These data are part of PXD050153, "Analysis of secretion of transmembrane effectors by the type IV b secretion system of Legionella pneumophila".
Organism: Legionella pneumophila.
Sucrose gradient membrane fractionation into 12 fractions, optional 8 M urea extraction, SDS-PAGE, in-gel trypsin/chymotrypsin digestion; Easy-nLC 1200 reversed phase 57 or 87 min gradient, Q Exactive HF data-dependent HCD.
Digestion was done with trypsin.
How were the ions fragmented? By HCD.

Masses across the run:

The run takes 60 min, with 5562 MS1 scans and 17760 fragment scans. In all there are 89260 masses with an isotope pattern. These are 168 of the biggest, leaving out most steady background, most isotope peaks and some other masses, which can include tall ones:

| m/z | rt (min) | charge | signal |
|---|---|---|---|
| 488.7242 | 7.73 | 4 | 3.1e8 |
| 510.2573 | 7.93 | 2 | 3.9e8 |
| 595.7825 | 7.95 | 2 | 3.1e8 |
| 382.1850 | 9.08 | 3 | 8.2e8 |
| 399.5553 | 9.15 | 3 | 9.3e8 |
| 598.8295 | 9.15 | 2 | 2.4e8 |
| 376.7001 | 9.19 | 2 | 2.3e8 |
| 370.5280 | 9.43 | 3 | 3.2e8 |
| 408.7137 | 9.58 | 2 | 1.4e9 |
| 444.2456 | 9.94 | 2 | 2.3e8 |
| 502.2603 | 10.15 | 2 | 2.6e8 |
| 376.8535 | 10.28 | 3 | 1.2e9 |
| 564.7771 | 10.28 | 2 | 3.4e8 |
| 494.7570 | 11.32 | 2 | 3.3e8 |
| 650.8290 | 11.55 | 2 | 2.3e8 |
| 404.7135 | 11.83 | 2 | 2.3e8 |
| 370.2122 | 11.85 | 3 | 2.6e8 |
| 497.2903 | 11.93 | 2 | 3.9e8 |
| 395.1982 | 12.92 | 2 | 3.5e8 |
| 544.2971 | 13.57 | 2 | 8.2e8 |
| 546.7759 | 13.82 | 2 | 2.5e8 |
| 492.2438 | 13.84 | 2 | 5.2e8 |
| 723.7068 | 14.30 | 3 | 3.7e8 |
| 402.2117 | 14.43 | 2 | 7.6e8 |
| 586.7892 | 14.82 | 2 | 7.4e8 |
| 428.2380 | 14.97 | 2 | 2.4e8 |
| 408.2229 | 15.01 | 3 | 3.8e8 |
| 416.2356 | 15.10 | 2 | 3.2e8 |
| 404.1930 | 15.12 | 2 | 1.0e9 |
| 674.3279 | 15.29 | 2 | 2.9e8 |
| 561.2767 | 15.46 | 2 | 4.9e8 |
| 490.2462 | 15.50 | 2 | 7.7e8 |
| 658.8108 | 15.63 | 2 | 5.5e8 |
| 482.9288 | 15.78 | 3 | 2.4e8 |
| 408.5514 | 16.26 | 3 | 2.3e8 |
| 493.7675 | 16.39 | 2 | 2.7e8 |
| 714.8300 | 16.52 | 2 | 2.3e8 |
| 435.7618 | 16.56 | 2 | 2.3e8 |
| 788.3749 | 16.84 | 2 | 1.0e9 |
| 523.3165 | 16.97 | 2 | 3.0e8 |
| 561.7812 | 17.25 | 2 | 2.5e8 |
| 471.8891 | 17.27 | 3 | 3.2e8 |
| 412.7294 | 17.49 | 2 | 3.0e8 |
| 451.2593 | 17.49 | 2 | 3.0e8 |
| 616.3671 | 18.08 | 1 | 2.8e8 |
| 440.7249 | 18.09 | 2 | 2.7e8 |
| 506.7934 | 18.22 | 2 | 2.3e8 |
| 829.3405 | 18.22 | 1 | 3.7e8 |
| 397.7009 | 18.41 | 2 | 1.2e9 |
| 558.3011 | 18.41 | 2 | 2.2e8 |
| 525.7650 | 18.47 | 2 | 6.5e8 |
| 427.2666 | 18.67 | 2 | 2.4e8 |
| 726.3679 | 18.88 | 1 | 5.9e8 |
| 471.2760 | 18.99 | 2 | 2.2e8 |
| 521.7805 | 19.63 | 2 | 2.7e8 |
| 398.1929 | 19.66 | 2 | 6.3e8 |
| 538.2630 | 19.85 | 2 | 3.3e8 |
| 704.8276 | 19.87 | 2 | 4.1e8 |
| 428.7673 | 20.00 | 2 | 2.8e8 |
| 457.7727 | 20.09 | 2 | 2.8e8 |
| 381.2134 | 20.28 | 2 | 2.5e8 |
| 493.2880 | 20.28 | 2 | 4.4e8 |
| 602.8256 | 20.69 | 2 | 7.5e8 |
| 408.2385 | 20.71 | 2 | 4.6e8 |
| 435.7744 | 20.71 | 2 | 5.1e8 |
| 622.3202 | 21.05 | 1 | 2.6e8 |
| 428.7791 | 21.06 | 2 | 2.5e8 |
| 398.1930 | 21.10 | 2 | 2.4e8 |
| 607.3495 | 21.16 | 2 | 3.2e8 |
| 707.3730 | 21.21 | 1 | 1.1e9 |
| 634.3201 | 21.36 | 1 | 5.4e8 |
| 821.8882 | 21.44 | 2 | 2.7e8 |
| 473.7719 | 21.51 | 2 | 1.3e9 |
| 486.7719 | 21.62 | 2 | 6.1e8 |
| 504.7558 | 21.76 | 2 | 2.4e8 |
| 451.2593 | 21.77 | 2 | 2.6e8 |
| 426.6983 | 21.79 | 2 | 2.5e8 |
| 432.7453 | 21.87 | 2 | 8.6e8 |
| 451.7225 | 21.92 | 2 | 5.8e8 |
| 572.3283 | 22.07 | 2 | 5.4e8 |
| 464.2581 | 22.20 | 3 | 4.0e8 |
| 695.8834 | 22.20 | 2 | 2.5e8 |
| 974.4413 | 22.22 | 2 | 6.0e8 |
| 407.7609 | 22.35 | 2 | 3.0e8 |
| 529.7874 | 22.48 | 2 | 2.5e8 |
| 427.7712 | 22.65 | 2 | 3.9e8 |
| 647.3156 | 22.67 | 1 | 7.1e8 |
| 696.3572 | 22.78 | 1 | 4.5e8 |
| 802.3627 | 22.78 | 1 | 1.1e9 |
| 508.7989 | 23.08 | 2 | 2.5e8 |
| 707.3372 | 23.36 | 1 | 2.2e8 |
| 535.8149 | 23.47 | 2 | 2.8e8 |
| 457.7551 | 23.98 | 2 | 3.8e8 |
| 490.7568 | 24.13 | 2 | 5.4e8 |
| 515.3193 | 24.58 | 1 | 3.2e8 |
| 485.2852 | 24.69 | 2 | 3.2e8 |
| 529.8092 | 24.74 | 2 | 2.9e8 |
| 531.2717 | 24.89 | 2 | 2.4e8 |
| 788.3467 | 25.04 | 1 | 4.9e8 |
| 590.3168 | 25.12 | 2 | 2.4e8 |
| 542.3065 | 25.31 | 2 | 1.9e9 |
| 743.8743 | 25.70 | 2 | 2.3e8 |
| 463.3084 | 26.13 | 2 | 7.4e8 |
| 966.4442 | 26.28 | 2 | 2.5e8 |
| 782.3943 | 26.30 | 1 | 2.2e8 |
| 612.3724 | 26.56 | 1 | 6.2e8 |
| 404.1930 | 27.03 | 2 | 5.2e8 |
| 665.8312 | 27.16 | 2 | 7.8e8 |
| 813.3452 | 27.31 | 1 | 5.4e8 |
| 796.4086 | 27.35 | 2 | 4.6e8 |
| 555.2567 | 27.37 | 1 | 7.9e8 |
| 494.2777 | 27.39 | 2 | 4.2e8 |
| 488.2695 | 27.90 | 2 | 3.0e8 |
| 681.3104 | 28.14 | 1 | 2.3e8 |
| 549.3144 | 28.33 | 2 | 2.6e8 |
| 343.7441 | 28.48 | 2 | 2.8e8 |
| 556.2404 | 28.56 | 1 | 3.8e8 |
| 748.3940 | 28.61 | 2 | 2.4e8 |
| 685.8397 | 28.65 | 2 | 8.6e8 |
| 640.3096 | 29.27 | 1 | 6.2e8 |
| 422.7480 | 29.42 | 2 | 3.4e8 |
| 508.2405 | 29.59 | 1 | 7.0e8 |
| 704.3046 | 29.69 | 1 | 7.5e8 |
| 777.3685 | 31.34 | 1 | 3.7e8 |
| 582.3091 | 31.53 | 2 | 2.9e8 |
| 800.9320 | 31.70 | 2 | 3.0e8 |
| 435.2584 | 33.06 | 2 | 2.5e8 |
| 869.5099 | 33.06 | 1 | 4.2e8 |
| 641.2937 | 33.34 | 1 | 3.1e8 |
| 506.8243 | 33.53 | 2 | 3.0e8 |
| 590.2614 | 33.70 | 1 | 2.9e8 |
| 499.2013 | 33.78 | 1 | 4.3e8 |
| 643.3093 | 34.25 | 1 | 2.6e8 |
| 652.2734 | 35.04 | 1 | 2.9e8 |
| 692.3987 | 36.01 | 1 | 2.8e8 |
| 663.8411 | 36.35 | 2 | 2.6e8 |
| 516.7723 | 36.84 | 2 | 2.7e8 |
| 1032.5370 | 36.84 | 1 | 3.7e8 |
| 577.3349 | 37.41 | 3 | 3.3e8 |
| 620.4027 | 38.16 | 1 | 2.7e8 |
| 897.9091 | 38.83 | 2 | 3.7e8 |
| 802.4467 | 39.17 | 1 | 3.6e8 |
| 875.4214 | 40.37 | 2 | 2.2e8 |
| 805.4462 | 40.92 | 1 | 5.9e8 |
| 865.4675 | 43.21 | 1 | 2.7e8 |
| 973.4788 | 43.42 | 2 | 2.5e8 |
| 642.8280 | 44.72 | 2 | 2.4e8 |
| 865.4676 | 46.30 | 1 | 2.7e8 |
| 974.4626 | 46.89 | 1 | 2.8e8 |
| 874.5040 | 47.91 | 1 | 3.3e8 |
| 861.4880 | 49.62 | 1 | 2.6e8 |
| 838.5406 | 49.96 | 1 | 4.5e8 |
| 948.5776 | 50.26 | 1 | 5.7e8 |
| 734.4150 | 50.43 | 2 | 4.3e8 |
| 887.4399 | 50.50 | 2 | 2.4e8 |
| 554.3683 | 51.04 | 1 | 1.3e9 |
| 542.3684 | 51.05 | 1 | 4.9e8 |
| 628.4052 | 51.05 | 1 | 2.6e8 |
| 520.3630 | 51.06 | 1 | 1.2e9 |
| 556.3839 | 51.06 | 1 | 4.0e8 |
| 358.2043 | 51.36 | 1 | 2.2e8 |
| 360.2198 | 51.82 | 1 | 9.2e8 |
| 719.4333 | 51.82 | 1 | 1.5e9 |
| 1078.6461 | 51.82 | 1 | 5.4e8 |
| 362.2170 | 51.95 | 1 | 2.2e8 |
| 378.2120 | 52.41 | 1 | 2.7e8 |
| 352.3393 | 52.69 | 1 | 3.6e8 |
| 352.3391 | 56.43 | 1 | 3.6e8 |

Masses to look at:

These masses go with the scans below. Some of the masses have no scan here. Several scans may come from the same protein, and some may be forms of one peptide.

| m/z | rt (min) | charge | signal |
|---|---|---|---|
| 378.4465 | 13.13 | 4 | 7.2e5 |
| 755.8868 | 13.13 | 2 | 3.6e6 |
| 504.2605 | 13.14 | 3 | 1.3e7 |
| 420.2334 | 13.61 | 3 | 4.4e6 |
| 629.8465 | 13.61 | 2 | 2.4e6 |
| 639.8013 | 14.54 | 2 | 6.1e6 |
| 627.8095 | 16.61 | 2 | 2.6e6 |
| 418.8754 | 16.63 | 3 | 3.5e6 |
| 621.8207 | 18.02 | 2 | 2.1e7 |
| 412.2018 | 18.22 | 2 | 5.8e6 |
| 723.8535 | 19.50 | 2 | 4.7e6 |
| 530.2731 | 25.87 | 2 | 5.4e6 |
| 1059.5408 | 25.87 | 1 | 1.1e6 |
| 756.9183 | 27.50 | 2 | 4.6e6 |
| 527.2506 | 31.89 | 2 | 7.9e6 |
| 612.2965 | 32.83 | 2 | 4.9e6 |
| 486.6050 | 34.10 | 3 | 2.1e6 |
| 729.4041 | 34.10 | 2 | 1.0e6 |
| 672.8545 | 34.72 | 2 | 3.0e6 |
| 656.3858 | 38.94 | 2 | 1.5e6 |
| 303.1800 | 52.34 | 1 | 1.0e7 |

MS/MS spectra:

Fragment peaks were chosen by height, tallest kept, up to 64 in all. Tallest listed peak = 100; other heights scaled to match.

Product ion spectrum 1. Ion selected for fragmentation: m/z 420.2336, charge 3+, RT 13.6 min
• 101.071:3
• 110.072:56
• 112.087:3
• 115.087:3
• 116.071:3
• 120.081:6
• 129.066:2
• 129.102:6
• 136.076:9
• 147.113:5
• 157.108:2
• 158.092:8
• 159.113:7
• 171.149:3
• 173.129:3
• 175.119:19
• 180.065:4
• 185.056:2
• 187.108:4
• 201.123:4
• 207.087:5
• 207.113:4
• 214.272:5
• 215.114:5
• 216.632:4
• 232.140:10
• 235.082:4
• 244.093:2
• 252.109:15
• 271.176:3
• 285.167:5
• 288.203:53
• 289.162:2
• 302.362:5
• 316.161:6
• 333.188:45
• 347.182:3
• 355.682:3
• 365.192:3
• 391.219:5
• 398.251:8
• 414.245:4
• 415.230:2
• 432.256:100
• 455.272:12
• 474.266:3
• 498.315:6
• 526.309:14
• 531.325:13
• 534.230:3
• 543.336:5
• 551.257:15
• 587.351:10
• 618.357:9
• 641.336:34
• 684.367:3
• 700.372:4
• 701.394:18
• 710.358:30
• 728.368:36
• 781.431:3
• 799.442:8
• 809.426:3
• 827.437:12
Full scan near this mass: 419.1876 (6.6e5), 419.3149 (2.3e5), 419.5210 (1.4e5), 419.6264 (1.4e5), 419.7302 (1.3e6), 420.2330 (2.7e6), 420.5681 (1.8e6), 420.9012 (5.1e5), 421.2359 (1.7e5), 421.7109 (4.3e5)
Shortlist:
- RQLGADSVVTGR, probability 0.99
Peak labels:
• 101.071:3 (imm. Q)
• 110.072:56 (none)
• 112.087:3 (imm. R-NH3)
• 115.087:3 (none)
• 116.071:3 (none)
• 120.081:6 (none)
• 129.066:2 (GA internal)
• 129.102:6 (none)
• 136.076:9 (none)
• 147.113:5 (none)
• 157.108:2 (y(1)-H2O)
• 158.092:8 (y(1)-NH3)
• 159.113:7 (SV-CO internal)
• 171.149:3 (none)
• 173.129:3 (VT-CO internal)
• 175.119:19 (y(1))
• 180.065:4 (none)
• 185.056:2 (none)
• 187.108:4 (SV internal)
• 201.123:4 (VT internal)
• 207.087:5 (none)
• 207.113:4 (none)
• 214.272:5 (none)
• 215.114:5 (y(2)-NH3)
• 216.632:4 (y(4)^2)
• 232.140:10 (y(2))
• 235.082:4 (none)
• 244.093:2 (GAD internal)
• 252.109:15 (none)
• 271.176:3 (none)
• 285.167:5 (b(2))
• 288.203:53 (none)
• 289.162:2 (none)
• 302.362:5 (none)
• 316.161:6 (y(3)-NH3)
• 333.188:45 (y(3))
• 347.182:3 (none)
• 355.682:3 (b(7)-H2O^2)
• 365.192:3 (none)
• 391.219:5 (none)
• 398.251:8 (b(3))
• 414.245:4 (y(4)-H2O)
• 415.230:2 (y(4)-NH3)
• 432.256:100 (y(4))
• 455.272:12 (b(4))
• 474.266:3 (none)
• 498.315:6 (a(5))
• 526.309:14 (b(5))
• 531.325:13 (y(5))
• 534.230:3 (none)
• 543.336:5 (none)
• 551.257:15 (none)
• 587.351:10 (none)
• 618.357:9 (y(6))
• 641.336:34 (b(6))
• 684.367:3 (none)
• 700.372:4 (a(7))
• 701.394:18 (none)
• 710.358:30 (b(7)-H2O)
• 728.368:36 (b(7))
• 781.431:3 (none)
• 799.442:8 (a(8))
• 809.426:3 (b(8)-H2O)
• 827.437:12 (b(8))

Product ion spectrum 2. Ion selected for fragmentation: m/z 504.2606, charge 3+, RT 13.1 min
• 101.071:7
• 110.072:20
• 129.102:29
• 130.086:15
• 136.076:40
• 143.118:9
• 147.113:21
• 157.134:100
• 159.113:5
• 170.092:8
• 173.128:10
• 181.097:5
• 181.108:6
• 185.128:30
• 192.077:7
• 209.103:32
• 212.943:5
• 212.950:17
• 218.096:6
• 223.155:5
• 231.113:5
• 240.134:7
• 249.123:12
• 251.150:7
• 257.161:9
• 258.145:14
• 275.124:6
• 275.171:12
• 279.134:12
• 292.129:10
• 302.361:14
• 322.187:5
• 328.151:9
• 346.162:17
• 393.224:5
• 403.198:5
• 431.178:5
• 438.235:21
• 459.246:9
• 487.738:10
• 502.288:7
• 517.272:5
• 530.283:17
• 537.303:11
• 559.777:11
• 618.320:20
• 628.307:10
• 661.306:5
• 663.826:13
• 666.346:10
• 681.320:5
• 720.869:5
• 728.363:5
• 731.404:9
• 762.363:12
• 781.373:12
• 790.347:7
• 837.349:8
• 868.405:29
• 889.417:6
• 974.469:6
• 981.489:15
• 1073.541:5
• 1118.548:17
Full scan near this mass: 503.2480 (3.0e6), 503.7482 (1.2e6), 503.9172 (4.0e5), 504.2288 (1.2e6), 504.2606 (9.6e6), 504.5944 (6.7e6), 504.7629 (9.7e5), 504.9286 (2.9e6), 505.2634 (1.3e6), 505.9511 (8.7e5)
Shortlist:
- ALAHHISDEVYQK, probability 0.99
Peak labels:
• 101.071:7 (imm. Q)
• 110.072:20 (imm. H)
• 129.102:29 (y(1)-H2O)
• 130.086:15 (y(1)-NH3)
• 136.076:40 (imm. Y)
• 143.118:9 (none)
• 147.113:21 (y(1))
• 157.134:100 (a(2))
• 159.113:5 (none)
• 170.092:8 (none)
• 173.128:10 (none)
• 181.097:5 (none)
• 181.108:6 (AH-CO internal)
• 185.128:30 (b(2))
• 192.077:7 (none)
• 209.103:32 (AH internal)
• 212.943:5 (none)
• 212.950:17 (none)
• 218.096:6 (none)
• 223.155:5 (HI-CO internal)
• 231.113:5 (none)
• 240.134:7 (none)
• 249.123:12 (none)
• 251.150:7 (HI internal)
• 257.161:9 (y(2)-H2O)
• 258.145:14 (y(2)-NH3)
• 275.124:6 (HH internal)
• 275.171:12 (y(2))
• 279.134:12 (none)
• 292.129:10 (YQ internal)
• 302.361:14 (none)
• 322.187:5 (b(6)^2)
• 328.151:9 (none)
• 346.162:17 (AHH internal)
• 393.224:5 (b(4))
• 403.198:5 (none)
• 431.178:5 (SDEV internal)
• 438.235:21 (y(3))
• 459.246:9 (LAHH internal)
• 487.738:10 (b(9)^2)
• 502.288:7 (a(5))
• 517.272:5 (none)
• 530.283:17 (b(5))
• 537.303:11 (y(4))
• 559.777:11 (y(9)^2)
• 618.320:20 (none)
• 628.307:10 (y(10)^2)
• 661.306:5 (none)
• 663.826:13 (y(11)^2)
• 666.346:10 (y(5))
• 681.320:5 (none)
• 720.869:5 (none)
• 728.363:5 (none)
• 731.404:9 (none)
• 762.363:12 (none)
• 781.373:12 (y(6))
• 790.347:7 (none)
• 837.349:8 (none)
• 868.405:29 (y(7))
• 889.417:6 (none)
• 974.469:6 (b(9))
• 981.489:15 (y(8))
• 1073.541:5 (b(10))
• 1118.548:17 (y(9))

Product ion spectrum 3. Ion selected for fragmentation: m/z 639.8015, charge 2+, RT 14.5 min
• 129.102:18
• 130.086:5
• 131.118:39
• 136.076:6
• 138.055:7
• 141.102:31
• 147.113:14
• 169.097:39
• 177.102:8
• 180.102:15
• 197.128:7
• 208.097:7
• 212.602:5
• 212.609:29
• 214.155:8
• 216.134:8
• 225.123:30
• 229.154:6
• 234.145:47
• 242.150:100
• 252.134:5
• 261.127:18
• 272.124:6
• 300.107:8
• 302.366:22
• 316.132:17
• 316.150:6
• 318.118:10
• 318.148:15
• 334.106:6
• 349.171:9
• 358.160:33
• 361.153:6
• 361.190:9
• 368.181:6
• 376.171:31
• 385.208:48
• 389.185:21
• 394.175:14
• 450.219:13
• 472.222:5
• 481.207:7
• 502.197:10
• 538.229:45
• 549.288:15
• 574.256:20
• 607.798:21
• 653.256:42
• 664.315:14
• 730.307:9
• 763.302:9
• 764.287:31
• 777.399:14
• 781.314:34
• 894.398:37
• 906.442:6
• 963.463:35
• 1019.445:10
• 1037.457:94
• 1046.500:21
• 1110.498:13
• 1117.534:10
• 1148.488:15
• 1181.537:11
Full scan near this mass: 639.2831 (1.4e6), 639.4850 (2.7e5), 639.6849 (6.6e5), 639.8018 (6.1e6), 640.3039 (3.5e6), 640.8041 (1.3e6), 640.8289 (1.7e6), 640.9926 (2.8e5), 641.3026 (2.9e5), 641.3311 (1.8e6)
Shortlist:
- PAM[Oxidation]GEIDVTDSK, probability 0.90
Peak labels:
• 129.102:18 (y(1)-H2O)
• 130.086:5 (y(1)-NH3)
• 131.118:39 (none)
• 136.076:6 (none)
• 138.055:7 (none)
• 141.102:31 (a(2))
• 147.113:14 (y(1))
• 169.097:39 (b(2))
• 177.102:8 (none)
• 180.102:15 (none)
• 197.128:7 (none)
• 208.097:7 (none)
• 212.602:5 (none)
• 212.609:29 (none)
• 214.155:8 (none)
• 216.134:8 (y(2)-H2O)
• 225.123:30 (none)
• 229.154:6 (none)
• 234.145:47 (y(2))
• 242.150:100 (none)
• 252.134:5 (b(3)-CH4SO)
• 261.127:18 (none)
• 272.124:6 (none)
• 300.107:8 (none)
• 302.366:22 (none)
• 316.132:17 (b(3))
• 316.150:6 (DVT internal)
• 318.118:10 (none)
• 318.148:15 (none)
• 334.106:6 (M[Oxidation]GE internal)
• 349.171:9 (y(3))
• 358.160:33 (EID internal)
• 361.153:6 (none)
• 361.190:9 (none)
• 368.181:6 (none)
• 376.171:31 (none)
• 385.208:48 (none)
• 389.185:21 (none)
• 394.175:14 (none)
• 450.219:13 (y(4))
• 472.222:5 (none)
• 481.207:7 (none)
• 502.197:10 (b(5))
• 538.229:45 (none)
• 549.288:15 (y(5))
• 574.256:20 (none)
• 607.798:21 (p-CH4SO^2)
• 653.256:42 (none)
• 664.315:14 (y(6))
• 730.307:9 (b(7))
• 763.302:9 (none)
• 764.287:31 (none)
• 777.399:14 (y(7))
• 781.314:34 (none)
• 894.398:37 (none)
• 906.442:6 (y(8))
• 963.463:35 (y(9))
• 1019.445:10 (none)
• 1037.457:94 (none)
• 1046.500:21 (y(10)-CH4SO)
• 1110.498:13 (y(10))
• 1117.534:10 (y(11)-CH4SO)
• 1148.488:15 (none)
• 1181.537:11 (y(11))

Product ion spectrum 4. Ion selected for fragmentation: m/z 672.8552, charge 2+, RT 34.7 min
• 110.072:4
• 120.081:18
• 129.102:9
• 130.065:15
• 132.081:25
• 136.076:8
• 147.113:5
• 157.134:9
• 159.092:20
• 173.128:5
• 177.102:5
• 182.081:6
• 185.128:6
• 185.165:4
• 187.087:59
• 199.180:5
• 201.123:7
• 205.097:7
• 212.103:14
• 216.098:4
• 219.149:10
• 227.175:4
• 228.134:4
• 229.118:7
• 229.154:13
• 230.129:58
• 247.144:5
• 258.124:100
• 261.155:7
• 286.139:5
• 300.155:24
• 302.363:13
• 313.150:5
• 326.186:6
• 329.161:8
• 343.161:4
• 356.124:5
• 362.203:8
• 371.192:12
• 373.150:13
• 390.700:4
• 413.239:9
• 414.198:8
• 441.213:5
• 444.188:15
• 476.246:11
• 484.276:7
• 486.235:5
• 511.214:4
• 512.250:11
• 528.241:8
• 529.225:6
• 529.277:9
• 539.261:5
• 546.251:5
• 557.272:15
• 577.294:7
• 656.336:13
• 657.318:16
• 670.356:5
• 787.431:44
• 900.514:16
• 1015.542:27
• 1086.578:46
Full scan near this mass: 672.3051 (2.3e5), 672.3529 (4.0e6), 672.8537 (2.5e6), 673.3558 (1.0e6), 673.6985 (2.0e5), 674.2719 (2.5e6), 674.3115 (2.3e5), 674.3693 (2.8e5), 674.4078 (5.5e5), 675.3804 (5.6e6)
Shortlist:
- AWADLLPTNTNK at M+1, probability 0.99
Peak labels:
• 110.072:4 (none)
• 120.081:18 (none)
• 129.102:9 (y(1)-H2O)
• 130.065:15 (none)
• 132.081:25 (none)
• 136.076:8 (none)
• 147.113:5 (y(1))
• 157.134:9 (none)
• 159.092:20 (imm. W)
• 173.128:5 (none)
• 177.102:5 (none)
• 182.081:6 (none)
• 185.128:6 (none)
• 185.165:4 (none)
• 187.087:59 (none)
• 199.180:5 (LL-CO internal)
• 201.123:7 (DL-CO internal)
• 205.097:7 (none)
• 212.103:14 (none)
• 216.098:4 (TN internal)
• 219.149:10 (none)
• 227.175:4 (LL internal)
• 228.134:4 (none)
• 229.118:7 (DL internal)
• 229.154:13 (none)
• 230.129:58 (a(2))
• 247.144:5 (none)
• 258.124:100 (b(2))
• 261.155:7 (y(2))
• 286.139:5 (none)
• 300.155:24 (ADL internal)
• 302.363:13 (none)
• 313.150:5 (PTN internal)
• 326.186:6 (none)
• 329.161:8 (b(3))
• 343.161:4 (none)
• 356.124:5 (none)
• 362.203:8 (y(3))
• 371.192:12 (none)
• 373.150:13 (WAD internal)
• 390.700:4 (none)
• 413.239:9 (ADLL internal)
• 414.198:8 (PTNT internal)
• 441.213:5 (none)
• 444.188:15 (b(4))
• 476.246:11 (y(4))
• 484.276:7 (none)
• 486.235:5 (WADL internal)
• 511.214:4 (none)
• 512.250:11 (none)
• 528.241:8 (PTNTN internal)
• 529.225:6 (none)
• 529.277:9 (a(5))
• 539.261:5 (b(5)-H2O)
• 546.251:5 (none)
• 557.272:15 (b(5))
• 577.294:7 (y(5))
• 656.336:13 (y(6)-H2O)
• 657.318:16 (y(6)-NH3)
• 670.356:5 (b(6))
• 787.431:44 (y(7))
• 900.514:16 (y(8))
• 1015.542:27 (y(9))
• 1086.578:46 (y(10))

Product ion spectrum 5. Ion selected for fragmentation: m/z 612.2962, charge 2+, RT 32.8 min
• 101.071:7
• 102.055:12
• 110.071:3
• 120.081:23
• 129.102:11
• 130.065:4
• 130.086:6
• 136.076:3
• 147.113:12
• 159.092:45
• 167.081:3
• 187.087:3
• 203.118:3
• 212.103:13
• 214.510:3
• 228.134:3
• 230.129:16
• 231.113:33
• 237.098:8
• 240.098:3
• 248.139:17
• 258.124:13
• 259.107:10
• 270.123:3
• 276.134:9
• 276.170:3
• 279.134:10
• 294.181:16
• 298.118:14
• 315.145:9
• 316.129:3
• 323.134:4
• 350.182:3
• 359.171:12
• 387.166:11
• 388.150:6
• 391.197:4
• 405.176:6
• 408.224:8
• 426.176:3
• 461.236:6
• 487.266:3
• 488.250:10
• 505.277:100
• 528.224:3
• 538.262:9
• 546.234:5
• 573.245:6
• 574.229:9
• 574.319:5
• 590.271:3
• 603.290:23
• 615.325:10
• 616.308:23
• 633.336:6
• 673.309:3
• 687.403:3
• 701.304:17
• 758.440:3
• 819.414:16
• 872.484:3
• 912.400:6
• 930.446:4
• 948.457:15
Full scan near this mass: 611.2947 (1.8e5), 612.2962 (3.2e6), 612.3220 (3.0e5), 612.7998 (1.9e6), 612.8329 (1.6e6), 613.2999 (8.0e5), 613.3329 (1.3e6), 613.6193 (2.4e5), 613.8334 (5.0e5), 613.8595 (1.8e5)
Shortlist:
- QFEWQPNFK, probability 0.99
Peak labels:
• 101.071:7 (a(1))
• 102.055:12 (imm. E)
• 110.071:3 (none)
• 120.081:23 (imm. F)
• 129.102:11 (y(1)-H2O)
• 130.065:4 (none)
• 130.086:6 (y(1)-NH3)
• 136.076:3 (none)
• 147.113:12 (y(1))
• 159.092:45 (imm. W)
• 167.081:3 (none)
• 187.087:3 (none)
• 203.118:3 (none)
• 212.103:13 (PN internal)
• 214.510:3 (none)
• 228.134:3 (none)
• 230.129:16 (none)
• 231.113:33 (none)
• 237.098:8 (none)
• 240.098:3 (none)
• 248.139:17 (a(2))
• 258.124:13 (b(2)-H2O)
• 259.107:10 (b(2)-NH3)
• 270.123:3 (none)
• 276.134:9 (b(2))
• 276.170:3 (y(2)-H2O)
• 279.134:10 (none)
• 294.181:16 (y(2))
• 298.118:14 (EW-H2O internal)
• 315.145:9 (WQ internal)
• 316.129:3 (EW internal)
• 323.134:4 (none)
• 350.182:3 (none)
• 359.171:12 (PNF internal)
• 387.166:11 (b(3)-H2O)
• 388.150:6 (b(3)-NH3)
• 391.197:4 (y(3)-NH3)
• 405.176:6 (b(3))
• 408.224:8 (y(3))
• 426.176:3 (none)
• 461.236:6 (none)
• 487.266:3 (y(4)-H2O)
• 488.250:10 (y(4)-NH3)
• 505.277:100 (y(4))
• 528.224:3 (none)
• 538.262:9 (none)
• 546.234:5 (none)
• 573.245:6 (b(4)-H2O)
• 574.229:9 (b(4)-NH3)
• 574.319:5 (none)
• 590.271:3 (none)
• 603.290:23 (p-H2O^2)
• 615.325:10 (none)
• 616.308:23 (y(5)-NH3)
• 633.336:6 (y(5))
• 673.309:3 (none)
• 687.403:3 (none)
• 701.304:17 (b(5)-H2O)
• 758.440:3 (none)
• 819.414:16 (y(6))
• 872.484:3 (none)
• 912.400:6 (b(7)-H2O)
• 930.446:4 (y(7)-H2O)
• 948.457:15 (y(7))

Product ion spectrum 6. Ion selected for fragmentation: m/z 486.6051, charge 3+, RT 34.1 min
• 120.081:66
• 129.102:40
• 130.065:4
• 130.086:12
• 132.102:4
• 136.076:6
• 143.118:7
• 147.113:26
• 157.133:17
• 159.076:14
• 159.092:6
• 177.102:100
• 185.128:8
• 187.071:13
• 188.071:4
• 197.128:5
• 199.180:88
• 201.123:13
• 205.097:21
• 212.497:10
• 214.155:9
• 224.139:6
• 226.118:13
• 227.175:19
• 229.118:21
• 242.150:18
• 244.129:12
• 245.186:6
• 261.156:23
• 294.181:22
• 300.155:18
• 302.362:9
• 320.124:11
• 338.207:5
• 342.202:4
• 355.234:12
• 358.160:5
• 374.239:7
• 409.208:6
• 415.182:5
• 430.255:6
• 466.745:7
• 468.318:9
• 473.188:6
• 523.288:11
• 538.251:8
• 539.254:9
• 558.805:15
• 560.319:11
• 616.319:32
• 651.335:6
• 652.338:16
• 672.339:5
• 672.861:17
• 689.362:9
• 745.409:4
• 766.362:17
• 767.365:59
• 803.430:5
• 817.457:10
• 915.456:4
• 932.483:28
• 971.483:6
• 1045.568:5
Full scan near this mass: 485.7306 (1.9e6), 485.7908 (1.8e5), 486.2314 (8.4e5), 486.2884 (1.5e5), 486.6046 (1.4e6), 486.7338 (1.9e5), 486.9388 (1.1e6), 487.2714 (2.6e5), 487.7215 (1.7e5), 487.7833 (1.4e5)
Shortlist:
- LLDAIDKEWLNK, probability 0.99
Peak labels:
• 120.081:66 (none)
• 129.102:40 (y(1)-H2O)
• 130.065:4 (none)
• 130.086:12 (y(1)-NH3)
• 132.102:4 (none)
• 136.076:6 (none)
• 143.118:7 (none)
• 147.113:26 (y(1))
• 157.133:17 (none)
• 159.076:14 (none)
• 159.092:6 (imm. W)
• 177.102:100 (none)
• 185.128:8 (none)
• 187.071:13 (none)
• 188.071:4 (none)
• 197.128:5 (none)
• 199.180:88 (a(2))
• 201.123:13 (none)
• 205.097:21 (none)
• 212.497:10 (none)
• 214.155:9 (none)
• 224.139:6 (none)
• 226.118:13 (none)
• 227.175:19 (b(2))
• 229.118:21 (none)
• 242.150:18 (none)
• 244.129:12 (y(2)-NH3)
• 245.186:6 (none)
• 261.156:23 (y(2))
• 294.181:22 (none)
• 300.155:18 (LDA internal)
• 302.362:9 (none)
• 320.124:11 (none)
• 338.207:5 (none)
• 342.202:4 (b(3))
• 355.234:12 (none)
• 358.160:5 (none)
• 374.239:7 (y(3))
• 409.208:6 (none)
• 415.182:5 (DAID internal)
• 430.255:6 (none)
• 466.745:7 (y(7)^2)
• 468.318:9 (none)
• 473.188:6 (none)
• 523.288:11 (y(8)^2)
• 538.251:8 (none)
• 539.254:9 (none)
• 558.805:15 (y(9)^2)
• 560.319:11 (y(4))
• 616.319:32 (y(10)^2)
• 651.335:6 (none)
• 652.338:16 (none)
• 672.339:5 (y(5)-NH3)
• 672.861:17 (y(11)^2)
• 689.362:9 (y(5))
• 745.409:4 (none)
• 766.362:17 (none)
• 767.365:59 (none)
• 803.430:5 (none)
• 817.457:10 (y(6))
• 915.456:4 (y(7)-NH3)
• 932.483:28 (y(7))
• 971.483:6 (none)
• 1045.568:5 (y(8))

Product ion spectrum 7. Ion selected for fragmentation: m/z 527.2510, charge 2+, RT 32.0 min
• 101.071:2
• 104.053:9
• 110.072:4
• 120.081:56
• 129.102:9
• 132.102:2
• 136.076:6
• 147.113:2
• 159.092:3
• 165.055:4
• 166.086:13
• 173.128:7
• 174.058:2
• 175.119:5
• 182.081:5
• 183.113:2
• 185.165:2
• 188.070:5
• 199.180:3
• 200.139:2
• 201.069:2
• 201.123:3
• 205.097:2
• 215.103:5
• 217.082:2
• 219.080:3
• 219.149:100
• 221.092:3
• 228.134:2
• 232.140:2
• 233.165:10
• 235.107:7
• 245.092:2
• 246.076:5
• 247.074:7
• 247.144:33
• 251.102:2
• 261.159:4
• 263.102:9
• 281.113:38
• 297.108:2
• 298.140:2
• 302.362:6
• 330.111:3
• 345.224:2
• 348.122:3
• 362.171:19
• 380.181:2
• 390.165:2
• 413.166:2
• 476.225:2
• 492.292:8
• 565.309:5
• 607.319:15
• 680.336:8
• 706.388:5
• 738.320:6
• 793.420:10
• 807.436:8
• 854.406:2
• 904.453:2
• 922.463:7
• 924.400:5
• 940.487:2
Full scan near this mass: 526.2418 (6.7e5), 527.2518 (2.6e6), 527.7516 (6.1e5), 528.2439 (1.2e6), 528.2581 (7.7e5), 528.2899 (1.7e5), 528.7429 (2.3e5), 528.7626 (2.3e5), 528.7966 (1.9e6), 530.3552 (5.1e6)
Shortlist:
- MDTVDFLGR, probability 0.90
Peak labels:
• 101.071:2 (none)
• 104.053:9 (imm. M)
• 110.072:4 (none)
• 120.081:56 (imm. F)
• 129.102:9 (none)
• 132.102:2 (none)
• 136.076:6 (none)
• 147.113:2 (none)
• 159.092:3 (none)
• 165.055:4 (none)
• 166.086:13 (none)
• 173.128:7 (none)
• 174.058:2 (none)
• 175.119:5 (y(1))
• 182.081:5 (none)
• 183.113:2 (none)
• 185.165:2 (none)
• 188.070:5 (none)
• 199.180:3 (none)
• 200.139:2 (none)
• 201.069:2 (none)
• 201.123:3 (none)
• 205.097:2 (none)
• 215.103:5 (none)
• 217.082:2 (none)
• 219.080:3 (a(2))
• 219.149:100 (none)
• 221.092:3 (none)
• 228.134:2 (none)
• 232.140:2 (y(2))
• 233.165:10 (none)
• 235.107:7 (none)
• 245.092:2 (none)
• 246.076:5 (none)
• 247.074:7 (b(2))
• 247.144:33 (none)
• 251.102:2 (none)
• 261.159:4 (none)
• 263.102:9 (none)
• 281.113:38 (none)
• 297.108:2 (none)
• 298.140:2 (none)
• 302.362:6 (none)
• 330.111:3 (b(3)-H2O)
• 345.224:2 (y(3))
• 348.122:3 (b(3))
• 362.171:19 (VDF internal)
• 380.181:2 (none)
• 390.165:2 (none)
• 413.166:2 (none)
• 476.225:2 (none)
• 492.292:8 (y(4))
• 565.309:5 (none)
• 607.319:15 (y(5))
• 680.336:8 (none)
• 706.388:5 (y(6))
• 738.320:6 (none)
• 793.420:10 (none)
• 807.436:8 (y(7))
• 854.406:2 (none)
• 904.453:2 (y(8)-H2O)
• 922.463:7 (y(8))
• 924.400:5 (none)
• 940.487:2 (none)

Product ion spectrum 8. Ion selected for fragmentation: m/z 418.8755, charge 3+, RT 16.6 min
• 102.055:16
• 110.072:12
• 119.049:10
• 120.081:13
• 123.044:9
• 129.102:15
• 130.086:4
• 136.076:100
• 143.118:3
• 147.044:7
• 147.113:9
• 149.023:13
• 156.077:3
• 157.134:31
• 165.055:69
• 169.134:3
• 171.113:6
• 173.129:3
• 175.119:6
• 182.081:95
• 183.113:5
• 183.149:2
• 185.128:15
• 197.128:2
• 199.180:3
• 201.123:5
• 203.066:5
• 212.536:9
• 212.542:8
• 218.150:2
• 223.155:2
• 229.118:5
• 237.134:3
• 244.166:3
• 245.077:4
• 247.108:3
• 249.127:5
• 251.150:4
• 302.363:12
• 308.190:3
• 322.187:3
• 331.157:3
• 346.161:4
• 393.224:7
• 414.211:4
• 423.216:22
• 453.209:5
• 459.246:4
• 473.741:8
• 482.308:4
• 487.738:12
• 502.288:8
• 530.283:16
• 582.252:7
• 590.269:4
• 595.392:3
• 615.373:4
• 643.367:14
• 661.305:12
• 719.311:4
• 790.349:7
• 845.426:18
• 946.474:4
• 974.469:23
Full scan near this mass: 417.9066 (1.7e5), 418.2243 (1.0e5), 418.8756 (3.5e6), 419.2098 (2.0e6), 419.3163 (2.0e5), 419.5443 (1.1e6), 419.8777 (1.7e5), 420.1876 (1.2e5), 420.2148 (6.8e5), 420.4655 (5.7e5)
Against scan 2, this peptide measures about 256.16 Da lighter. Shared peaks include that scan's b(2), b(4), b(5), b(6)^2, b(9) and b(9)^2. Moved by the same mass: that scan's y(3) to 182.08 (y(1) here).
Shortlist:
- ALAHHISDEVY, probability 0.99
Peak labels:
• 102.055:16 (imm. E)
• 110.072:12 (imm. H)
• 119.049:10 (none)
• 120.081:13 (none)
• 123.044:9 (none)
• 129.102:15 (none)
• 130.086:4 (none)
• 136.076:100 (imm. Y)
• 143.118:3 (none)
• 147.044:7 (none)
• 147.113:9 (none)
• 149.023:13 (none)
• 156.077:3 (none)
• 157.134:31 (a(2))
• 165.055:69 (none)
• 169.134:3 (none)
• 171.113:6 (none)
• 173.129:3 (IS-CO internal)
• 175.119:6 (none)
• 182.081:95 (y(1))
• 183.113:5 (IS-H2O internal)
• 183.149:2 (none)
• 185.128:15 (b(2))
• 197.128:2 (none)
• 199.180:3 (none)
• 201.123:5 (IS internal)
• 203.066:5 (SD internal)
• 212.536:9 (none)
• 212.542:8 (none)
• 218.150:2 (none)
• 223.155:2 (HI-CO internal)
• 229.118:5 (EV internal)
• 237.134:3 (none)
• 244.166:3 (none)
• 245.077:4 (DE internal)
• 247.108:3 (none)
• 249.127:5 (none)
• 251.150:4 (HI internal)
• 302.363:12 (none)
• 308.190:3 (none)
• 322.187:3 (b(6)^2)
• 331.157:3 (none)
• 346.161:4 (AHH internal)
• 393.224:7 (b(4))
• 414.211:4 (b(8)-H2O^2)
• 423.216:22 (b(8)^2)
• 453.209:5 (HISD internal)
• 459.246:4 (LAHH internal)
• 473.741:8 (none)
• 482.308:4 (none)
• 487.738:12 (b(9)^2)
• 502.288:8 (a(5))
• 530.283:16 (b(5))
• 582.252:7 (none)
• 590.269:4 (none)
• 595.392:3 (none)
• 615.373:4 (a(6))
• 643.367:14 (b(6))
• 661.305:12 (none)
• 719.311:4 (none)
• 790.349:7 (none)
• 845.426:18 (b(8))
• 946.474:4 (a(9))
• 974.469:23 (b(9))

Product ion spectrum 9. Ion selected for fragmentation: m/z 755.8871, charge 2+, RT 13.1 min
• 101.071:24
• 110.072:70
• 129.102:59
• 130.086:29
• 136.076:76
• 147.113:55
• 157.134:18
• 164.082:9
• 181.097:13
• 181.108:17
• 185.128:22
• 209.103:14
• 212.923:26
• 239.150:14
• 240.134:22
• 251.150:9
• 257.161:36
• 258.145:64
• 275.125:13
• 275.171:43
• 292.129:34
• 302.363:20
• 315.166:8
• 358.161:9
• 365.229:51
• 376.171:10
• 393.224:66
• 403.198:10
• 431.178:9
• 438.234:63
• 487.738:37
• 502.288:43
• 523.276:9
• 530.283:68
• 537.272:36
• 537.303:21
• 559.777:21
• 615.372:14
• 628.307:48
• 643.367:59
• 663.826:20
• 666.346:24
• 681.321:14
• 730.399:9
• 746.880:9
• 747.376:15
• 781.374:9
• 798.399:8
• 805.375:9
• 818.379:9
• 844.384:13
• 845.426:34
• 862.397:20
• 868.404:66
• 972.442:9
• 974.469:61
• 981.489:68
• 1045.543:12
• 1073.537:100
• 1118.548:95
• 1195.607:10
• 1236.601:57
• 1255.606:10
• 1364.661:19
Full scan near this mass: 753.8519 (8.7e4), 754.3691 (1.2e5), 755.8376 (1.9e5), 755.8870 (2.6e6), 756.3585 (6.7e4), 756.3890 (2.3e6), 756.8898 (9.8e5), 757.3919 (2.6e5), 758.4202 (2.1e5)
The same neutral mass as scan 2, in a different charge state and at about the same time. The peaks in common include that scan's y(5), y(6), y(7), y(8), y(9), y(9)^2, y(10)^2 and y(11)^2.
Shortlist:
- ALAHHISDEVYQK, probability 0.99
Peak labels:
• 101.071:24 (imm. Q)
• 110.072:70 (imm. H)
• 129.102:59 (y(1)-H2O)
• 130.086:29 (y(1)-NH3)
• 136.076:76 (imm. Y)
• 147.113:55 (y(1))
• 157.134:18 (a(2))
• 164.082:9 (none)
• 181.097:13 (none)
• 181.108:17 (AH-CO internal)
• 185.128:22 (b(2))
• 209.103:14 (AH internal)
• 212.923:26 (none)
• 239.150:14 (none)
• 240.134:22 (none)
• 251.150:9 (HI internal)
• 257.161:36 (y(2)-H2O)
• 258.145:64 (y(2)-NH3)
• 275.125:13 (HH internal)
• 275.171:43 (y(2))
• 292.129:34 (YQ internal)
• 302.363:20 (none)
• 315.166:8 (none)
• 358.161:9 (none)
• 365.229:51 (a(4))
• 376.171:10 (none)
• 393.224:66 (b(4))
• 403.198:10 (none)
• 431.178:9 (SDEV internal)
• 438.234:63 (y(3))
• 487.738:37 (b(9)^2)
• 502.288:43 (a(5))
• 523.276:9 (none)
• 530.283:68 (b(5))
• 537.272:36 (b(10)^2)
• 537.303:21 (y(4))
• 559.777:21 (y(9)^2)
• 615.372:14 (a(6))
• 628.307:48 (y(10)^2)
• 643.367:59 (b(6))
• 663.826:20 (y(11)^2)
• 666.346:24 (y(5))
• 681.321:14 (none)
• 730.399:9 (b(7))
• 746.880:9 (p-H2O^2)
• 747.376:15 (p-NH3^2)
• 781.374:9 (y(6))
• 798.399:8 (none)
• 805.375:9 (none)
• 818.379:9 (none)
• 844.384:13 (none)
• 845.426:34 (b(8))
• 862.397:20 (none)
• 868.404:66 (y(7))
• 972.442:9 (none)
• 974.469:61 (b(9))
• 981.489:68 (y(8))
• 1045.543:12 (a(10))
• 1073.537:100 (b(10))
• 1118.548:95 (y(9))
• 1195.607:10 (none)
• 1236.601:57 (b(11))
• 1255.606:10 (y(10))
• 1364.661:19 (b(12))

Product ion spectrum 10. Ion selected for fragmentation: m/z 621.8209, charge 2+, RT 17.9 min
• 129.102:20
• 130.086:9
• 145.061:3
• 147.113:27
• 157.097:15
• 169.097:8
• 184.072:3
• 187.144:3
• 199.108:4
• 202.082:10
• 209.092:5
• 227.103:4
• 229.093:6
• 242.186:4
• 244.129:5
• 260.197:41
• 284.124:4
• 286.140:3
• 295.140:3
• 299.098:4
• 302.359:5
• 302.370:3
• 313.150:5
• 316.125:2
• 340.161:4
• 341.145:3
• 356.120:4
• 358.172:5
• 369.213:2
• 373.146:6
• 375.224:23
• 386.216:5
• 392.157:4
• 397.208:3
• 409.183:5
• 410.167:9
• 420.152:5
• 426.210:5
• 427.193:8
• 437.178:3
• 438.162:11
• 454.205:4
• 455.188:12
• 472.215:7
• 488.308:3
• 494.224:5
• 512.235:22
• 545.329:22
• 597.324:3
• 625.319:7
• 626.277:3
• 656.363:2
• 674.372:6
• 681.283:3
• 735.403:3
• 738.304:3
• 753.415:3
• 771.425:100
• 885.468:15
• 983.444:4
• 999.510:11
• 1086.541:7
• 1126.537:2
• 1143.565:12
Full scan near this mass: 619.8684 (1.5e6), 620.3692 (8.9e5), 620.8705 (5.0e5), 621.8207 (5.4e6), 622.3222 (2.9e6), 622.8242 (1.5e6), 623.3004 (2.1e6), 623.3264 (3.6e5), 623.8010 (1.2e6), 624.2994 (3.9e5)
Shortlist:
- VGSNNPEGIDIK, probability 0.99
Peak labels:
• 129.102:20 (a(2))
• 130.086:9 (y(1)-NH3)
• 145.061:3 (GS internal)
• 147.113:27 (y(1))
• 157.097:15 (b(2))
• 169.097:8 (none)
• 184.072:3 (SN-H2O internal)
• 187.144:3 (none)
• 199.108:4 (PE-CO internal)
• 202.082:10 (SN internal)
• 209.092:5 (PE-H2O internal)
• 227.103:4 (PE internal)
• 229.093:6 (NN internal)
• 242.186:4 (y(2)-H2O)
• 244.129:5 (b(3))
• 260.197:41 (y(2))
• 284.124:4 (PEG internal)
• 286.140:3 (GID internal)
• 295.140:3 (none)
• 299.098:4 (none)
• 302.359:5 (none)
• 302.370:3 (none)
• 313.150:5 (none)
• 316.125:2 (SNN internal)
• 340.161:4 (b(4)-H2O)
• 341.145:3 (b(4)-NH3)
• 356.120:4 (none)
• 358.172:5 (b(4))
• 369.213:2 (none)
• 373.146:6 (GSNN internal)
• 375.224:23 (y(3))
• 386.216:5 (y(7)^2)
• 392.157:4 (none)
• 397.208:3 (PEGI internal)
• 409.183:5 (none)
• 410.167:9 (none)
• 420.152:5 (none)
• 426.210:5 (none)
• 427.193:8 (none)
• 437.178:3 (none)
• 438.162:11 (none)
• 454.205:4 (b(5)-H2O)
• 455.188:12 (b(5)-NH3)
• 472.215:7 (b(5))
• 488.308:3 (y(4))
• 494.224:5 (none)
• 512.235:22 (PEGID internal)
• 545.329:22 (y(5))
• 597.324:3 (none)
• 625.319:7 (PEGIDI internal)
• 626.277:3 (none)
• 656.363:2 (y(6)-H2O)
• 674.372:6 (y(6))
• 681.283:3 (b(7)-NH3)
• 735.403:3 (none)
• 738.304:3 (b(8)-NH3)
• 753.415:3 (y(7)-H2O)
• 771.425:100 (y(7))
• 885.468:15 (y(8))
• 983.444:4 (b(10))
• 999.510:11 (y(9))
• 1086.541:7 (y(10))
• 1126.537:2 (y(11)-NH3)
• 1143.565:12 (y(11))

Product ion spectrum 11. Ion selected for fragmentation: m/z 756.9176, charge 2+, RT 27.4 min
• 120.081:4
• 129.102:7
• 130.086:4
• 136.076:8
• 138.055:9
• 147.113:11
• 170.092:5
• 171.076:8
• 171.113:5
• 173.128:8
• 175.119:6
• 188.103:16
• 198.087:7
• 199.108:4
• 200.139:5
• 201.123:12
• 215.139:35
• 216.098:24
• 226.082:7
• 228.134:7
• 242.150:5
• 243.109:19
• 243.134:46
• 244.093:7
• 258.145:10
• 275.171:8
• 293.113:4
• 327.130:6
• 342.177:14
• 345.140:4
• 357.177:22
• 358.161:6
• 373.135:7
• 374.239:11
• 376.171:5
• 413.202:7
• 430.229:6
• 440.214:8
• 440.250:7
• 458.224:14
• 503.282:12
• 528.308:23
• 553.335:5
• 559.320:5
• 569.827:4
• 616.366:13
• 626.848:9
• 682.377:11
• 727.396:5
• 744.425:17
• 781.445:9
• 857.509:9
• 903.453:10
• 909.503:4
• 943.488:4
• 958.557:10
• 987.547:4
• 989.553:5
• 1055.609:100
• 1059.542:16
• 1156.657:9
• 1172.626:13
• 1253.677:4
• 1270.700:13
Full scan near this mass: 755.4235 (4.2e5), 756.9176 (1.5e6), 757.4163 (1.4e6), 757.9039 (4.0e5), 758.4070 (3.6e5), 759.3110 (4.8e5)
Shortlist:
- LENTPTIQLEVQK, probability 0.99
Peak labels:
• 120.081:4 (none)
• 129.102:7 (y(1)-H2O)
• 130.086:4 (y(1)-NH3)
• 136.076:8 (none)
• 138.055:9 (none)
• 147.113:11 (y(1))
• 170.092:5 (none)
• 171.076:8 (none)
• 171.113:5 (TP-CO internal)
• 173.128:8 (none)
• 175.119:6 (none)
• 188.103:16 (NT-CO internal)
• 198.087:7 (NT-H2O internal)
• 199.108:4 (TP internal)
• 200.139:5 (VQ-CO internal)
• 201.123:12 (none)
• 215.139:35 (a(2))
• 216.098:24 (NT internal)
• 226.082:7 (EN-H2O internal)
• 228.134:7 (VQ internal)
• 242.150:5 (IQ internal)
• 243.109:19 (none)
• 243.134:46 (b(2))
• 244.093:7 (EN internal)
• 258.145:10 (y(2)-NH3)
• 275.171:8 (y(2))
• 293.113:4 (none)
• 327.130:6 (ENT-H2O internal)
• 342.177:14 (none)
• 345.140:4 (ENT internal)
• 357.177:22 (b(3))
• 358.161:6 (none)
• 373.135:7 (none)
• 374.239:11 (y(3))
• 376.171:5 (none)
• 413.202:7 (none)
• 430.229:6 (a(4))
• 440.214:8 (b(4)-H2O)
• 440.250:7 (PTIQ internal)
• 458.224:14 (b(4))
• 503.282:12 (y(4))
• 528.308:23 (y(9)^2)
• 553.335:5 (PTIQL internal)
• 559.320:5 (none)
• 569.827:4 (y(10)-H2O^2)
• 616.366:13 (y(5))
• 626.848:9 (y(11)-H2O^2)
• 682.377:11 (PTIQLE internal)
• 727.396:5 (y(6)-NH3)
• 744.425:17 (y(6))
• 781.445:9 (none)
• 857.509:9 (y(7))
• 903.453:10 (none)
• 909.503:4 (none)
• 943.488:4 (none)
• 958.557:10 (y(8))
• 987.547:4 (none)
• 989.553:5 (none)
• 1055.609:100 (y(9))
• 1059.542:16 (none)
• 1156.657:9 (y(10))
• 1172.626:13 (none)
• 1253.677:4 (y(11)-NH3)
• 1270.700:13 (y(11))
Probably mixed in: NQVIGVATGDVGIDR (2+), giving y(1) 175.12, b(2) 243.11, b(3) 342.18, y(5) 559.32, y(9) 903.45, y(11) 1059.54, y(12) 1172.63

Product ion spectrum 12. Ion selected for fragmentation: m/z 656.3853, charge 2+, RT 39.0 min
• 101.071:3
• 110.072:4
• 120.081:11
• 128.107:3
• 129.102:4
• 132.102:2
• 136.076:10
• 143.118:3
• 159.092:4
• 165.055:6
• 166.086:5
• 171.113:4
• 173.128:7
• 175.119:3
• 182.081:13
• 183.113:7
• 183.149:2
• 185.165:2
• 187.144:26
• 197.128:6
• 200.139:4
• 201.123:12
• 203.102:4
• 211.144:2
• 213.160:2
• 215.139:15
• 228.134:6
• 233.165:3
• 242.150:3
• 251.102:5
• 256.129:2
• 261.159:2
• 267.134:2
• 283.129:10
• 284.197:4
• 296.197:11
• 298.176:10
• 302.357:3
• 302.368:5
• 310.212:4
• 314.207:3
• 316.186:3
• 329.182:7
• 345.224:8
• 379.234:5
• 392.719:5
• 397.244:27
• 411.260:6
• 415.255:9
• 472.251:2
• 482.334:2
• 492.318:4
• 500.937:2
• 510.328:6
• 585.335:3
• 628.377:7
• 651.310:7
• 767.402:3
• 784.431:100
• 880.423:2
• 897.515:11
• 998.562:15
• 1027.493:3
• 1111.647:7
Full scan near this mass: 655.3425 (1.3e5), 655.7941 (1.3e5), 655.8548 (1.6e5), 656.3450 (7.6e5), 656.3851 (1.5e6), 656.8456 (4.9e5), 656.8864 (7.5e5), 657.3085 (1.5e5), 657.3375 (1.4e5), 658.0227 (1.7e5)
Shortlist:
- VTLTIPLNDIGR, probability 0.99
Peak labels:
• 101.071:3 (none)
• 110.072:4 (none)
• 120.081:11 (none)
• 128.107:3 (none)
• 129.102:4 (none)
• 132.102:2 (none)
• 136.076:10 (none)
• 143.118:3 (IG-CO internal)
• 159.092:4 (none)
• 165.055:6 (none)
• 166.086:5 (none)
• 171.113:4 (IG internal)
• 173.128:7 (a(2))
• 175.119:3 (y(1))
• 182.081:13 (none)
• 183.113:7 (b(2)-H2O)
• 183.149:2 (IP-CO internal)
• 185.165:2 (none)
• 187.144:26 (TL-CO internal)
• 197.128:6 (TL-H2O internal)
• 200.139:4 (LN-CO internal)
• 201.123:12 (b(2))
• 203.102:4 (none)
• 211.144:2 (IP internal)
• 213.160:2 (none)
• 215.139:15 (TL internal)
• 228.134:6 (LN internal)
• 233.165:3 (none)
• 242.150:3 (none)
• 251.102:5 (none)
• 256.129:2 (none)
• 261.159:2 (none)
• 267.134:2 (none)
• 283.129:10 (none)
• 284.197:4 (none)
• 296.197:11 (b(3)-H2O)
• 298.176:10 (TLT-H2O internal)
• 302.357:3 (none)
• 302.368:5 (none)
• 310.212:4 (none)
• 314.207:3 (b(3))
• 316.186:3 (TLT internal)
• 329.182:7 (none)
• 345.224:8 (y(3))
• 379.234:5 (none)
• 392.719:5 (y(7)^2)
• 397.244:27 (b(4)-H2O)
• 411.260:6 (none)
• 415.255:9 (b(4))
• 472.251:2 (none)
• 482.334:2 (none)
• 492.318:4 (none)
• 500.937:2 (none)
• 510.328:6 (b(5)-H2O)
• 585.335:3 (none)
• 628.377:7 (none)
• 651.310:7 (none)
• 767.402:3 (y(7)-NH3)
• 784.431:100 (y(7))
• 880.423:2 (none)
• 897.515:11 (y(8))
• 998.562:15 (y(9))
• 1027.493:3 (none)
• 1111.647:7 (y(10))

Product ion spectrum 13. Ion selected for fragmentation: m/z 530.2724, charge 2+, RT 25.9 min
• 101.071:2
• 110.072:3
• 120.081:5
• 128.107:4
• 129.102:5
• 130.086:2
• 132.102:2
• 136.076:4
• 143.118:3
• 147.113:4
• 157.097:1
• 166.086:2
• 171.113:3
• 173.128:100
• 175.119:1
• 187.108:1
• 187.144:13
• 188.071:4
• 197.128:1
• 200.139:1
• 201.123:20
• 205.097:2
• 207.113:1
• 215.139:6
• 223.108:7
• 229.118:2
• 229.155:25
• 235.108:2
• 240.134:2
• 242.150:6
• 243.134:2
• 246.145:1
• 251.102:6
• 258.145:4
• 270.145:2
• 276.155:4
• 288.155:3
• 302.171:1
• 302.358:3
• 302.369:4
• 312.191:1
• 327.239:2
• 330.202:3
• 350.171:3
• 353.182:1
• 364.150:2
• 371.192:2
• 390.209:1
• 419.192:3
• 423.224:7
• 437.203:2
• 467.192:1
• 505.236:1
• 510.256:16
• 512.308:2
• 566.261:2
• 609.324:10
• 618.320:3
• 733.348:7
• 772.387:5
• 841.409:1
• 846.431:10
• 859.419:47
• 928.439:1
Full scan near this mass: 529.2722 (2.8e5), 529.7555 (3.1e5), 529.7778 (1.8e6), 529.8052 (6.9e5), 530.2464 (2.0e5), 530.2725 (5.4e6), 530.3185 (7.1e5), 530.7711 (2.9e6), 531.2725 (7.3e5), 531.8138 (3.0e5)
Shortlist:
- SISYVSFEK, probability 0.99
Peak labels:
• 101.071:2 (none)
• 110.072:3 (none)
• 120.081:5 (imm. F)
• 128.107:4 (none)
• 129.102:5 (y(1)-H2O)
• 130.086:2 (y(1)-NH3)
• 132.102:2 (none)
• 136.076:4 (imm. Y)
• 143.118:3 (none)
• 147.113:4 (y(1))
• 157.097:1 (none)
• 166.086:2 (none)
• 171.113:3 (none)
• 173.128:100 (a(2))
• 175.119:1 (none)
• 187.108:1 (VS internal)
• 187.144:13 (none)
• 188.071:4 (none)
• 197.128:1 (none)
• 200.139:1 (none)
• 201.123:20 (b(2))
• 205.097:2 (none)
• 207.113:1 (SF-CO internal)
• 215.139:6 (none)
• 223.108:7 (SY-CO internal)
• 229.118:2 (none)
• 229.155:25 (none)
• 235.108:2 (SF internal)
• 240.134:2 (none)
• 242.150:6 (none)
• 243.134:2 (none)
• 246.145:1 (none)
• 251.102:6 (SY internal)
• 258.145:4 (y(2)-H2O)
• 270.145:2 (b(3)-H2O)
• 276.155:4 (y(2))
• 288.155:3 (b(3))
• 302.171:1 (none)
• 302.358:3 (none)
• 302.369:4 (none)
• 312.191:1 (none)
• 327.239:2 (none)
• 330.202:3 (none)
• 350.171:3 (SYV internal)
• 353.182:1 (none)
• 364.150:2 (SFE internal)
• 371.192:2 (none)
• 390.209:1 (none)
• 419.192:3 (none)
• 423.224:7 (y(3))
• 437.203:2 (SYVS internal)
• 467.192:1 (none)
• 505.236:1 (none)
• 510.256:16 (y(4))
• 512.308:2 (none)
• 566.261:2 (none)
• 609.324:10 (y(5))
• 618.320:3 (none)
• 733.348:7 (none)
• 772.387:5 (y(6))
• 841.409:1 (y(7)-H2O)
• 846.431:10 (none)
• 859.419:47 (y(7))
• 928.439:1 (none)

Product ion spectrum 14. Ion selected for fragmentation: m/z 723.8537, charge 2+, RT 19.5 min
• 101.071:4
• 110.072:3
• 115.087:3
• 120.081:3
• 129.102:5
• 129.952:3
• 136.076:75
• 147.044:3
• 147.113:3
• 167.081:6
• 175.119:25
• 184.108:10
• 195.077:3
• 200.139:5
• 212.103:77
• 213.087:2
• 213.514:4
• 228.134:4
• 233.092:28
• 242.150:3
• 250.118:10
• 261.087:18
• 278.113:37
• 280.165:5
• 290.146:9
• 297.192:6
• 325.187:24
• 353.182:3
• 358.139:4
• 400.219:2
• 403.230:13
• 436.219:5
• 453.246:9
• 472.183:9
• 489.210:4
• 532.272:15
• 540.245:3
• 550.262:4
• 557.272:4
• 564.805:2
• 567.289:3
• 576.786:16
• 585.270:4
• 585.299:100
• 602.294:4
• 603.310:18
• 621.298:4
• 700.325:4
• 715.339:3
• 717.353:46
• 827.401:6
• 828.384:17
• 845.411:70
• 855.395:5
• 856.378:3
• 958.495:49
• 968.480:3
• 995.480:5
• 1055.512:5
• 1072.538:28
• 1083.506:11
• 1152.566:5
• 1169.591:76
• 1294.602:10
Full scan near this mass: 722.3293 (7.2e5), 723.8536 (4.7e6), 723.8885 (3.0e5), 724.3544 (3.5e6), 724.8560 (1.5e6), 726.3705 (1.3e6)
Shortlist:
- YNPNIQNAELDR, probability 0.99
Peak labels:
• 101.071:4 (imm. Q)
• 110.072:3 (none)
• 115.087:3 (none)
• 120.081:3 (none)
• 129.102:5 (none)
• 129.952:3 (none)
• 136.076:75 (imm. Y)
• 147.044:3 (none)
• 147.113:3 (none)
• 167.081:6 (none)
• 175.119:25 (y(1))
• 184.108:10 (NP-CO internal)
• 195.077:3 (none)
• 200.139:5 (NI-CO internal)
• 212.103:77 (NP internal)
• 213.087:2 (none)
• 213.514:4 (none)
• 228.134:4 (NI internal)
• 233.092:28 (none)
• 242.150:3 (IQ internal)
• 250.118:10 (a(2))
• 261.087:18 (b(2)-NH3)
• 278.113:37 (b(2))
• 280.165:5 (none)
• 290.146:9 (y(2))
• 297.192:6 (none)
• 325.187:24 (PNI internal)
• 353.182:3 (none)
• 358.139:4 (b(3)-NH3)
• 400.219:2 (none)
• 403.230:13 (y(3))
• 436.219:5 (none)
• 453.246:9 (PNIQ internal)
• 472.183:9 (b(4)-NH3)
• 489.210:4 (b(4))
• 532.272:15 (y(4))
• 540.245:3 (none)
• 550.262:4 (none)
• 557.272:4 (none)
• 564.805:2 (none)
• 567.289:3 (PNIQN internal)
• 576.786:16 (y(10)-NH3^2)
• 585.270:4 (b(5)-NH3)
• 585.299:100 (y(10)^2)
• 602.294:4 (b(5))
• 603.310:18 (y(5))
• 621.298:4 (none)
• 700.325:4 (y(6)-NH3)
• 715.339:3 (p-NH3^2)
• 717.353:46 (y(6))
• 827.401:6 (y(7)-H2O)
• 828.384:17 (y(7)-NH3)
• 845.411:70 (y(7))
• 855.395:5 (none)
• 856.378:3 (none)
• 958.495:49 (y(8))
• 968.480:3 (none)
• 995.480:5 (none)
• 1055.512:5 (y(9)-NH3)
• 1072.538:28 (y(9))
• 1083.506:11 (none)
• 1152.566:5 (y(10)-NH3)
• 1169.591:76 (y(10))
• 1294.602:10 (none)

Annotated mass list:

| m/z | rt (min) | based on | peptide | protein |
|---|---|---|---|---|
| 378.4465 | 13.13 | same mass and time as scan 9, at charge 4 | ALAHHISDEVYQK | tolB |
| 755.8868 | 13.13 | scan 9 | ALAHHISDEVYQK | tolB |
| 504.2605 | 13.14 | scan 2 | ALAHHISDEVYQK | tolB |
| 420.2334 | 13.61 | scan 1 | RQLGADSVVTGR | tolB |
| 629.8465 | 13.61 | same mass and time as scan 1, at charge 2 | RQLGADSVVTGR | tolB |
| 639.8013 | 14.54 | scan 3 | PAM[Oxidation]GEIDVTDSK | Secreted protein (A0AAN5PEQ3) |
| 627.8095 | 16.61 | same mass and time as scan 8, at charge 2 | ALAHHISDEVY | tolB |
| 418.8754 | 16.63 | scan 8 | ALAHHISDEVY | tolB |
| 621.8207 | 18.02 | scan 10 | VGSNNPEGIDIK | qcrB |
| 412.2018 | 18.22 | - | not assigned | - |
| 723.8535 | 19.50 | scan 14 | YNPNIQNAELDR | TolC family protein (A0AAN5KRS7) |
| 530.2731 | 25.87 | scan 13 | SISYVSFEK | tolB |
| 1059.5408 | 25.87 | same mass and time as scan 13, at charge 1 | SISYVSFEK | tolB |
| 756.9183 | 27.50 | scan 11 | LENTPTIQLEVQK | Secreted protein (A0AAN5PEQ3) |
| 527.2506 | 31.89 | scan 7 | MDTVDFLGR | NADH:ubiquinone reductase (non-electrogenic) (A0AAP3HDQ2) |
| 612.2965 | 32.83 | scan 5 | QFEWQPNFK | Secreted protein (A0AAN5PEQ3) |
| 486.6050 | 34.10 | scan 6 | LLDAIDKEWLNK | TolC family protein (A0AAN5KRS7) |
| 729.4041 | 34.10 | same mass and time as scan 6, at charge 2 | LLDAIDKEWLNK | TolC family protein (A0AAN5KRS7) |
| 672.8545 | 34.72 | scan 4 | AWADLLPTNTNK at M+1 | Secreted protein (A0AAN5PEQ3) |
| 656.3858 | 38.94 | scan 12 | VTLTIPLNDIGR | TolC family protein (A0AAN5KRS7) |
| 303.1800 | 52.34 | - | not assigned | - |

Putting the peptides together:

- Scans 1, 2, 8, 9 and 13: 4 peptides of Tol-Pal system protein TolB (tolB, Q5ZV69). These scans cover residues 81-92, 130-142 and 201-209 of its 419 residues.
- Scans 3, 4, 5 and 11: 4 peptides of Secreted protein (JBJ86_02730, A0AAN5PEQ3). These scans cover residues 59-71, 134-142, 148-159 and 209-220 of its 304 residues.
- Scans 6, 12 and 14: 3 peptides of TolC family protein (I8Y58_001937, A0AAN5KRS7). These scans cover residues 101-112, 209-220 and 410-421 of its 542 residues.